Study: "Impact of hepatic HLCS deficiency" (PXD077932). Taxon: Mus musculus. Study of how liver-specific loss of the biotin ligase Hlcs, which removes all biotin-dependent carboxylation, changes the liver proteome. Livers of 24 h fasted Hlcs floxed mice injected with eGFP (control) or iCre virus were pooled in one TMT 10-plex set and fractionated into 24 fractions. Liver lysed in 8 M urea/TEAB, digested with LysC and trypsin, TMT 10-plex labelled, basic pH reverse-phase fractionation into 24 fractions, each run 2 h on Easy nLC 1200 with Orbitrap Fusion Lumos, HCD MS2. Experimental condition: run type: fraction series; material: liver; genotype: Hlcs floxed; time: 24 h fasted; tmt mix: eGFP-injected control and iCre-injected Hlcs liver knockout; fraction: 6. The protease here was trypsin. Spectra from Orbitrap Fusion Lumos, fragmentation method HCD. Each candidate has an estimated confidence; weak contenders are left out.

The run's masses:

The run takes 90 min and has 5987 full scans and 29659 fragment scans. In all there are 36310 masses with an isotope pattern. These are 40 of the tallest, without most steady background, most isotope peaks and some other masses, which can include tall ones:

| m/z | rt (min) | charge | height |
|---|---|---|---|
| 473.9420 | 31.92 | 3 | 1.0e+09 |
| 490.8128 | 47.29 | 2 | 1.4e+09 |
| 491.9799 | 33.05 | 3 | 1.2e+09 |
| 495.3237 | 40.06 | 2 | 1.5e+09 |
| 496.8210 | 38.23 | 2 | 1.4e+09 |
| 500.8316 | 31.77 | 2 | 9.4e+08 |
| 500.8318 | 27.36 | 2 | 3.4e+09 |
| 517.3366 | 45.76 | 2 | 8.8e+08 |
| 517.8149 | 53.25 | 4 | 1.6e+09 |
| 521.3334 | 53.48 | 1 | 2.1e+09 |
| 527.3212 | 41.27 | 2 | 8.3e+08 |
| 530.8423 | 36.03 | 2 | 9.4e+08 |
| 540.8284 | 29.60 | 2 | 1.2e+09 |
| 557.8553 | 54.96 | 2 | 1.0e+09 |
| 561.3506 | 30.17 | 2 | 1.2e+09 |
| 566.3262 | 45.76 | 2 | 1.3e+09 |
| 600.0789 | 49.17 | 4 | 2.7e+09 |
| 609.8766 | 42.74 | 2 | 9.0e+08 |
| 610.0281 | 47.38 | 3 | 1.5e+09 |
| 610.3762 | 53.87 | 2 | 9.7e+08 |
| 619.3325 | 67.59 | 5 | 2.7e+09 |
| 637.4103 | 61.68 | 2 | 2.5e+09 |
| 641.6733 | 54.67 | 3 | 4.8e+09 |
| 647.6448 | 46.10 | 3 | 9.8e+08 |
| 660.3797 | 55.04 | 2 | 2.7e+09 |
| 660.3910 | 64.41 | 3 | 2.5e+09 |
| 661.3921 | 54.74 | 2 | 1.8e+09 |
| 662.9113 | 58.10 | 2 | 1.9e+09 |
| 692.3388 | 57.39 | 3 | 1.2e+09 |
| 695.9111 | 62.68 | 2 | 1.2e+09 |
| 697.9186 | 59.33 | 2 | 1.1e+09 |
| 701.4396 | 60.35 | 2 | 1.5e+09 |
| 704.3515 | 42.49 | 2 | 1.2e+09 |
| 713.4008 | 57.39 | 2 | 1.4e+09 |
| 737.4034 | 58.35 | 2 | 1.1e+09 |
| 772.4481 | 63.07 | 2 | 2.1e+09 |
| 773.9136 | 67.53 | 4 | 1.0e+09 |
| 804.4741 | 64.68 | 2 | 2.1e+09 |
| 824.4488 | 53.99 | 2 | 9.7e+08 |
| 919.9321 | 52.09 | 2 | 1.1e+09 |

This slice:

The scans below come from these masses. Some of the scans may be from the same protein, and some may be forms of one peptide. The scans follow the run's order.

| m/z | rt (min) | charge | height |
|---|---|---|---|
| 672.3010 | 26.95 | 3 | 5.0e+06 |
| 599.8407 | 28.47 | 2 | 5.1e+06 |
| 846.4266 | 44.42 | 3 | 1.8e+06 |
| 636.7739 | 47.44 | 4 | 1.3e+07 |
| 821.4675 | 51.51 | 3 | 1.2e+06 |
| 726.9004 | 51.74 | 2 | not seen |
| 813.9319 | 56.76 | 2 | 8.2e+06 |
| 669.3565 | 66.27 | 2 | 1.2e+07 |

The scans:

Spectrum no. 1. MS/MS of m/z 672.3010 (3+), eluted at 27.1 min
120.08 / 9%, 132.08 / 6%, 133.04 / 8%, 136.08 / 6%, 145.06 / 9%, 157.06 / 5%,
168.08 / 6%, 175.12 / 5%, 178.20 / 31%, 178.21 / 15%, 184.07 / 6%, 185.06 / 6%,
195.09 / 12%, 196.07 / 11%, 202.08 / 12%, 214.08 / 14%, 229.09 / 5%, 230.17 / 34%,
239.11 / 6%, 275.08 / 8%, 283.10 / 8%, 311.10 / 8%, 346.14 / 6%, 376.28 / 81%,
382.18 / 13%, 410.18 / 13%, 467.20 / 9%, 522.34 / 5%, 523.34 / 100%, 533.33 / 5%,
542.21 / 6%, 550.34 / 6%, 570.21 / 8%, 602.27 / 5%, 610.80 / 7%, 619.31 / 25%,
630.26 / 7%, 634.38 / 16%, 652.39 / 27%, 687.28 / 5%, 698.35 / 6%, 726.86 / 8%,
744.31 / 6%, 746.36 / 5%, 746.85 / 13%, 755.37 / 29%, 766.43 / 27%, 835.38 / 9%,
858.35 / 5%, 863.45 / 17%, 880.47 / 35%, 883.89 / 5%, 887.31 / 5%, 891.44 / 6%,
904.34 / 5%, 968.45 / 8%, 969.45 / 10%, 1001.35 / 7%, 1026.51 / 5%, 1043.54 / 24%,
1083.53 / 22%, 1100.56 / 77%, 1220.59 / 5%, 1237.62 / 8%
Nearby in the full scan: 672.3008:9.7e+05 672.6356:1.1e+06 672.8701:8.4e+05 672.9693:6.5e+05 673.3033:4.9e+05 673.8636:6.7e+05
Best hit: GSSNC[Carbamidomethyl]GGGTHGYNNEFK[TMT6plex] - very strong, 99%
Marked peaks: 120.08 Imm-F, 133.04 Imm-C(cam), 136.08 Imm-Y, 145.06 b2, 184.07 internal SN-H2O, 195.09 internal HG, 202.08 internal SN, 214.08 b3-H2O, 229.09 internal NN, 230.17 tag ion, 239.11 internal TH, 275.08 internal NC[Carbamidomethyl], 346.14 b4, 376.28 y1, 523.34 y2, 610.80 y8-NH3++, 619.31 y8++, 634.38 y3-H2O, 652.39 y3, 698.35 y10++, 726.86 y11++, 746.36 y12-H2O++, 746.85 y12-NH3++, 755.37 y12++, 766.43 y4, 835.38 y13++, 863.45 y5-NH3, 880.47 y5, 883.89 y14-NH3++, 1026.51 y6-NH3, 1043.54 y6, 1083.53 y7-NH3, 1100.56 y7, 1220.59 y8-NH3, 1237.62 y8

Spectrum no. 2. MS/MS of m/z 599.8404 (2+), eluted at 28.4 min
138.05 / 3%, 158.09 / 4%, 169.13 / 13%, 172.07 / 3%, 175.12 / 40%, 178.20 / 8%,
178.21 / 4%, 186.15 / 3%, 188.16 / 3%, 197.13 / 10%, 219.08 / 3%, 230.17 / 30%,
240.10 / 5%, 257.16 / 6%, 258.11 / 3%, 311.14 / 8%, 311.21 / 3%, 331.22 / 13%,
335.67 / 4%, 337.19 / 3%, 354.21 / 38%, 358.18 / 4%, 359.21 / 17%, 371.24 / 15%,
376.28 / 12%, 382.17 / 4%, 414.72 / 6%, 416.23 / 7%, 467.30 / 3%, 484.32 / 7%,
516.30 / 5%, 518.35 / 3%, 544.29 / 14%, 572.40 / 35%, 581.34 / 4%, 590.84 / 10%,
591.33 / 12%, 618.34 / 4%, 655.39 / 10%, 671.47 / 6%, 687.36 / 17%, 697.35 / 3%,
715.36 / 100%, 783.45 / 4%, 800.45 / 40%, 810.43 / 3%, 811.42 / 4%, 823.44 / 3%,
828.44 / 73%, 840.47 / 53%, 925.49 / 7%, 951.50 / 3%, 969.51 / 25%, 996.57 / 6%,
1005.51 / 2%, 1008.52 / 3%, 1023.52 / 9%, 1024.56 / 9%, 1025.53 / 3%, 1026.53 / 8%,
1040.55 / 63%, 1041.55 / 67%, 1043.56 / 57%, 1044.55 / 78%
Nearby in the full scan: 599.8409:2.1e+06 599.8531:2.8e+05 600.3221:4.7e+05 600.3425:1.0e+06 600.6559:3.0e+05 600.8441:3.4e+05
Best hit: [TMT6plex]-EGQGNLPVR - very strong, 99%
Marked peaks: 158.09 y1-NH3, 169.13 internal PV-CO, 172.07 internal GN, 175.12 y1, 197.13 internal PV, 230.17 tag ion, 257.16 y2-NH3, 331.22 a1, 354.21 y3-NH3, 359.21 b1, 371.24 y3, 416.23 b2, 467.30 y4-NH3, 484.32 y4, 516.30 a3, 544.29 b3, 581.34 y5-NH3, 590.84 p-H2O++, 591.33 p-NH3++, 655.39 y6, 687.36 a5, 697.35 b5-H2O, 715.36 b5, 783.45 y7, 800.45 a6, 810.43 b6-H2O, 811.42 b6-NH3, 823.44 y8-NH3, 828.44 b6, 840.47 y8, 925.49 b7, 996.57 a8, 1024.56 b8

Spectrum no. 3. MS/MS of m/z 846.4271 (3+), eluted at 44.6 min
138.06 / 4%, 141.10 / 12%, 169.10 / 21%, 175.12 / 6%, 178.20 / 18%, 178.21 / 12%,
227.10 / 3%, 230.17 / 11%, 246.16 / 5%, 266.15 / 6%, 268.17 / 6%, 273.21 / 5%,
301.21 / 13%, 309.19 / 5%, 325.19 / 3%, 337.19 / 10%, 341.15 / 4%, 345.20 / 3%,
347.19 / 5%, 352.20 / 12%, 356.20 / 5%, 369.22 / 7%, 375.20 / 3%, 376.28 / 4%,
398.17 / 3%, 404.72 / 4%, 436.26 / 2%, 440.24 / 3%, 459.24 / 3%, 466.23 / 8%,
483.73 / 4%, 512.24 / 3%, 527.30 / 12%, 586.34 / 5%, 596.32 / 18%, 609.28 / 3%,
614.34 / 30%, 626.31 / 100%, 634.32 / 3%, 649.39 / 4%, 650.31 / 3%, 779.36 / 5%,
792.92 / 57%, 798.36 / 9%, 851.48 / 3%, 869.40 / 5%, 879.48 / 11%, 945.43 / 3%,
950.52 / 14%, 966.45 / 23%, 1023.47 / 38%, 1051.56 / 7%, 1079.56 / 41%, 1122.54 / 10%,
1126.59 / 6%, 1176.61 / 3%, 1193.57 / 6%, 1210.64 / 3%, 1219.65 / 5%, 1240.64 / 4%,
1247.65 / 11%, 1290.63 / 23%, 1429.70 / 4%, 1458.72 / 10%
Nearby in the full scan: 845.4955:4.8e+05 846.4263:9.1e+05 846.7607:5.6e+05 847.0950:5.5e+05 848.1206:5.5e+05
Best hit: [TMT6plex]-APESPPAAEPAPAVGPAGDPC[Carbamidomethyl]PPR - very strong, 99%
Marked peaks: 141.10 internal PA-CO, 169.10 internal PA, 175.12 y1, 227.10 internal PE, 230.17 tag ion, 266.15 internal PPA, 268.17 internal PAV, 273.21 a1, 301.21 b1, 325.19 internal PAVG, 337.19 internal PPAA, 341.15 internal PAGD, 352.20 y3-NH3, 369.22 y3, 436.26 internal PAPAV, 466.23 internal PPAAE, 483.73 y9++, 512.24 y10++, 527.30 b3, 586.34 a4, 596.32 b4-H2O, 609.28 y5-NH3, 614.34 b4, 626.31 y5, 798.36 y7, 851.48 a7, 869.40 y8, 879.48 b7, 950.52 b8, 966.45 y9, 1023.47 y10, 1051.56 a9, 1079.56 b9, 1122.54 y11, 1176.61 b10, 1193.57 y12, 1219.65 a11, 1247.65 b11, 1290.63 y13, 1458.72 y15

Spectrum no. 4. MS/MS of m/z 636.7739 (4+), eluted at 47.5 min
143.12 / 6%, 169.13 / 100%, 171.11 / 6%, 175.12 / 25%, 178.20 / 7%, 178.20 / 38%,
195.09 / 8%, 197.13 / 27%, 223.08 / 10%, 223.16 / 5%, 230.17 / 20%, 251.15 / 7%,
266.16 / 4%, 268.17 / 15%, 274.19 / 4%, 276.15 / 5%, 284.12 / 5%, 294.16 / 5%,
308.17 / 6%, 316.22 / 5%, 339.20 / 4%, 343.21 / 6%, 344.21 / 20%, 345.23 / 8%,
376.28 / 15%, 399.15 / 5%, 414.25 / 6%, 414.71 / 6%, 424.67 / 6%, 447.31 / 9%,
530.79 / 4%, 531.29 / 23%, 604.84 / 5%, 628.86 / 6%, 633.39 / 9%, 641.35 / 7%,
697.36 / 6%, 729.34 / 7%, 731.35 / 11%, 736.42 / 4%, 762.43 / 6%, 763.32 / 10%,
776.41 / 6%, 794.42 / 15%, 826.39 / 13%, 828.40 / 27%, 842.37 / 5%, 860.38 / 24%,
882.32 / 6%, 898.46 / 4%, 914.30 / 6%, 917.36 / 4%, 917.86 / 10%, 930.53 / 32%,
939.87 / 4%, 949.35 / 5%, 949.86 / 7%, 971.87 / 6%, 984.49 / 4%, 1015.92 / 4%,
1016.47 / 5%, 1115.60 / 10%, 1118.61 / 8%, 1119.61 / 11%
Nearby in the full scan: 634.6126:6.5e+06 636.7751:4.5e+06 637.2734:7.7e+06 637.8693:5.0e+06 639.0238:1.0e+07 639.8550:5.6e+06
Best hit: no confident match
Several fragments fit a peptide of similar m/z: [TMT6plex]-NPAEWAK[TMT6plex] [z=2] - 376.28 y1, 447.31 y2, 633.39 y3, 641.35 b4, 762.43 y4, 898.46 b6, 930.53 y6

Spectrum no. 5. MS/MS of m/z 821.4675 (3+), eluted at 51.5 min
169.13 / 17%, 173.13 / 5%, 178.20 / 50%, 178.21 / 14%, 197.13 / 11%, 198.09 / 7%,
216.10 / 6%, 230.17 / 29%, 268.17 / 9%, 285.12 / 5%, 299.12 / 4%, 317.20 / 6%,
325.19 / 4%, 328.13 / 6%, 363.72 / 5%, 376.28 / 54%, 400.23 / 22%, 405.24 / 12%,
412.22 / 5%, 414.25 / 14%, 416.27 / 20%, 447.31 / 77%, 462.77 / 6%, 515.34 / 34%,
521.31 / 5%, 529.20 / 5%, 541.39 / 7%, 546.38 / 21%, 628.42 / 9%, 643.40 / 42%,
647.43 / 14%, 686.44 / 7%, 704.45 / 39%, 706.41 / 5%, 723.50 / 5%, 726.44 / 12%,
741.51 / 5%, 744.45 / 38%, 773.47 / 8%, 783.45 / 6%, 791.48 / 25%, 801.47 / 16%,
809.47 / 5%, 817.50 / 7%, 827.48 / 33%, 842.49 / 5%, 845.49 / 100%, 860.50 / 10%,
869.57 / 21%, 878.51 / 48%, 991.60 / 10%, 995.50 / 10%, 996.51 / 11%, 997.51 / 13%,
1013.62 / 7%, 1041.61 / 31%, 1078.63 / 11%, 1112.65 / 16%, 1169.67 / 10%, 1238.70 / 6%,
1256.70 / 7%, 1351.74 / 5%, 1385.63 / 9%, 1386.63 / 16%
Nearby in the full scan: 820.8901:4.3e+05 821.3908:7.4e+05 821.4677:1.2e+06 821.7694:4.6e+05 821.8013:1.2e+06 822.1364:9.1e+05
Best hit: [TMT6plex]-SVVQTTPVAGSQSLSSGTVAK[TMT6plex] - very strong, 99%
Marked peaks: 169.13 internal PV-CO, 197.13 internal PV, 198.09 internal SQ-H2O, 216.10 internal SQ, 230.17 tag ion, 268.17 internal PVA, 317.20 b1, 325.19 internal PVAG, 376.28 y1, 412.22 internal PVAGS, 416.27 b2, 447.31 y2, 515.34 b3, 546.38 y3, 643.40 b4, 647.43 y4, 686.44 y5-H2O, 704.45 y5, 726.44 b5-H2O, 744.45 b5, 773.47 y6-H2O, 791.48 y6, 817.50 a6, 827.48 b6-H2O, 845.49 b6, 860.50 y7-H2O, 878.51 y7, 991.60 y8, 1013.62 a8, 1041.61 b8, 1078.63 y9, 1112.65 b9, 1169.67 b10, 1238.70 b11-H2O, 1256.70 b11

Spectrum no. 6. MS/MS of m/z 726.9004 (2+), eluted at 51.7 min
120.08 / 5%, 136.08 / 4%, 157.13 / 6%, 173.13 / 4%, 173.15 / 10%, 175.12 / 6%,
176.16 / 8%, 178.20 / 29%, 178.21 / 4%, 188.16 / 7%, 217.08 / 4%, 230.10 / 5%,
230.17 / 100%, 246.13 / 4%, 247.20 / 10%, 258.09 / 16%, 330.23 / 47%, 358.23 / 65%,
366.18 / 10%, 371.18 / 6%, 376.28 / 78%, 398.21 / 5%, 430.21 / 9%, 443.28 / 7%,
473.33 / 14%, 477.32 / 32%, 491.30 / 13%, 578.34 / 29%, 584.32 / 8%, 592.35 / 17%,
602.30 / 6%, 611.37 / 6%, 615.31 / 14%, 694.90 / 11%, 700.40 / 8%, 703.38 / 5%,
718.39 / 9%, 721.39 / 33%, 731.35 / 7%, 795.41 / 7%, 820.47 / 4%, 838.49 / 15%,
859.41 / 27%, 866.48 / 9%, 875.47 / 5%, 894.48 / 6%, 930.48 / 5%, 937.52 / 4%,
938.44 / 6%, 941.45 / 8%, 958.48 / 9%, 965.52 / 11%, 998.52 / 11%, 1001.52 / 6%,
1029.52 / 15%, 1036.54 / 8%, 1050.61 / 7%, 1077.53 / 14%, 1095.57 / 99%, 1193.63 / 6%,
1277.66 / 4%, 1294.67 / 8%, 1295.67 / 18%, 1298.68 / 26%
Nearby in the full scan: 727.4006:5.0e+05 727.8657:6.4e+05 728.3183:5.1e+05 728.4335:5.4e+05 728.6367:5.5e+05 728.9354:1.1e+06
Best hit: [TMT6plex]-QPC[Carbamidomethyl]IFSDK[TMT6plex] - very strong, 99%
Marked peaks: 120.08 Imm-F, 230.10 internal PC[Carbamidomethyl]-CO, 230.17 tag ion, 258.09 internal PC[Carbamidomethyl], 330.23 a1, 358.23 b1, 371.18 internal PC[Carbamidomethyl]I, 376.28 y1, 491.30 y2, 578.34 y3, 615.31 b3, 718.39 p-NH3++, 838.49 y5, 875.47 b5, 998.52 y6, 1077.53 b7, 1095.57 y7

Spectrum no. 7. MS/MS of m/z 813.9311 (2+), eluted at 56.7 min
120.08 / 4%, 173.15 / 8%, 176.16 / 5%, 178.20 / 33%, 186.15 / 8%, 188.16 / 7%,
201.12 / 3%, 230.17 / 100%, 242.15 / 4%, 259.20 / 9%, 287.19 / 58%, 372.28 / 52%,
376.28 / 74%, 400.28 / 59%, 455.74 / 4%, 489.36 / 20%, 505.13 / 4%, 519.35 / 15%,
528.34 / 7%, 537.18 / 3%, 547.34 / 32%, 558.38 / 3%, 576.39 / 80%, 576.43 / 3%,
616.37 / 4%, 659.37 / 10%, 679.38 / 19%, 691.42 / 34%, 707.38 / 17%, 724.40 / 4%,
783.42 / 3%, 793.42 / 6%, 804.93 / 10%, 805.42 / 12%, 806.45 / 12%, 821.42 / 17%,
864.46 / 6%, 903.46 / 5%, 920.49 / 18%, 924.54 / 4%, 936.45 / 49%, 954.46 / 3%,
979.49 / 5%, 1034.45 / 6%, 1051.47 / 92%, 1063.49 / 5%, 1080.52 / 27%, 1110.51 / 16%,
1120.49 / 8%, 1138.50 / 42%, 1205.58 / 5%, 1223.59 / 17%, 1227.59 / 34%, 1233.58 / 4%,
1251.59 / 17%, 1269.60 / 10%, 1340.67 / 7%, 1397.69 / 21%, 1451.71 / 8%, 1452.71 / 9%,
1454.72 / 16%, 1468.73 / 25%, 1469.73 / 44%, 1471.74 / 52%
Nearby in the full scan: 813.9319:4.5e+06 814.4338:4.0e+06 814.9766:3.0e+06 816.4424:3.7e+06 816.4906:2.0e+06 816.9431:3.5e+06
Best hit: [TMT6plex]-GIFC[Carbamidomethyl]NDDSIK[TMT6plex] - very strong, 99%
Marked peaks: 120.08 Imm-F, 201.12 internal SI, 230.17 tag ion, 259.20 a1, 287.19 b1, 372.28 a2, 376.28 y1, 400.28 b2, 489.36 y2, 505.13 internal C[Carbamidomethyl]NDD, 519.35 a3, 537.18 internal FC[Carbamidomethyl]ND, 547.34 b3, 558.38 y3-H2O, 576.39 y3, 679.38 a4, 691.42 y4, 707.38 b4, 793.42 a5, 804.93 p-H2O++, 805.42 p-NH3++, 806.45 y5, 821.42 b5, 903.46 y6-NH3, 920.49 y6, 936.45 b6, 1034.45 b7-NH3, 1051.47 b7, 1063.49 y7-NH3, 1080.52 y7, 1110.51 a8, 1120.49 b8-H2O, 1138.50 b8, 1223.59 a9, 1227.59 y8, 1233.58 b9-H2O, 1251.59 b9, 1340.67 y9

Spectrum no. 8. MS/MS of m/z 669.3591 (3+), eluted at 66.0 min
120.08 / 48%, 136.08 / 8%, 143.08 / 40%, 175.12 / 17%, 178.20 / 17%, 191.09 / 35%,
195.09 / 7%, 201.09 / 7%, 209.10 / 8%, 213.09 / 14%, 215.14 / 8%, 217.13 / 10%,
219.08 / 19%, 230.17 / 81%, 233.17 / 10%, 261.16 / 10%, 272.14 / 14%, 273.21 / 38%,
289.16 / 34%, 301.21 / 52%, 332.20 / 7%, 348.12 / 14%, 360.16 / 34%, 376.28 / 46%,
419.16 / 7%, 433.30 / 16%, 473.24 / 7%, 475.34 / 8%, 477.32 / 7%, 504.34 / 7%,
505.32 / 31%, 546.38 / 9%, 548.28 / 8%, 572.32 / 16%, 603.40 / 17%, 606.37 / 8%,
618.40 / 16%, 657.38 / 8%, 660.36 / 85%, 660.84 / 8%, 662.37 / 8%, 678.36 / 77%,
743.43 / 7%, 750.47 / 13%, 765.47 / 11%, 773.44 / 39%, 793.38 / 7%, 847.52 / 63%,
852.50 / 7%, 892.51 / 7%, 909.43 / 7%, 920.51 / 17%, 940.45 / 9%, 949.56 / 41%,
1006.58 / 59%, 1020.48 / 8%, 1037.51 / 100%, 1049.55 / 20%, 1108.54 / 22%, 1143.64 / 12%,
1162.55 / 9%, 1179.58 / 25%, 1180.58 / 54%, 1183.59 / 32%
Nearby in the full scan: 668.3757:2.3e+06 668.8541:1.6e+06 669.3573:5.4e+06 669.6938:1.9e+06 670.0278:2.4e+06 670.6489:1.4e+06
Best hit: SMEAIFLAHGPSFIEK[TMT6plex] - very strong, 99%
Marked peaks: 120.08 Imm-F, 191.09 a2, 219.08 b2, 230.17 tag ion, 332.20 internal AIF, 348.12 b3, 376.28 y1, 419.16 b4, 505.32 y2, 572.32 y8++, 618.40 y3, 765.47 y4, 852.50 y5, 949.56 y6, 1006.58 y7, 1143.64 y8

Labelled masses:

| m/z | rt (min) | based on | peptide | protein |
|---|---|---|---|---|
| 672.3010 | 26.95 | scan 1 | GSSNC[Carbamidomethyl]GGGTHGYNNEFK[TMT6plex] | Enpp3 |
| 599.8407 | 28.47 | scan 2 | [TMT6plex]-EGQGNLPVR | Nae1 |
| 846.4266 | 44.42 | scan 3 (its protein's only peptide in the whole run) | [TMT6plex]-APESPPAAEPAPAVGPAGDPC[Carbamidomethyl]PPR | Polr2m (rests on one peptide) |
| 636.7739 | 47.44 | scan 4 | unknown | - |
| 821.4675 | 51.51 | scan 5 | [TMT6plex]-SVVQTTPVAGSQSLSSGTVAK[TMT6plex] | Srrm2 |
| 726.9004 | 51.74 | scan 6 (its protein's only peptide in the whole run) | [TMT6plex]-QPC[Carbamidomethyl]IFSDK[TMT6plex] | Ap3b1 (rests on one peptide) |
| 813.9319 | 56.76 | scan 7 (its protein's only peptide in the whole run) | [TMT6plex]-GIFC[Carbamidomethyl]NDDSIK[TMT6plex] | Plpp1 (rests on one peptide) |
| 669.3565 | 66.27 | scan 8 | SMEAIFLAHGPSFIEK[TMT6plex] | Enpp3 |

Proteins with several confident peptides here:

- Scans 1 and 8: 2 peptides of Ectonucleotide pyrophosphatase/phosphodiesterase family member 3 (Enpp3, Q6DYE8). These scans cover residues 473-505 of its 874 residues.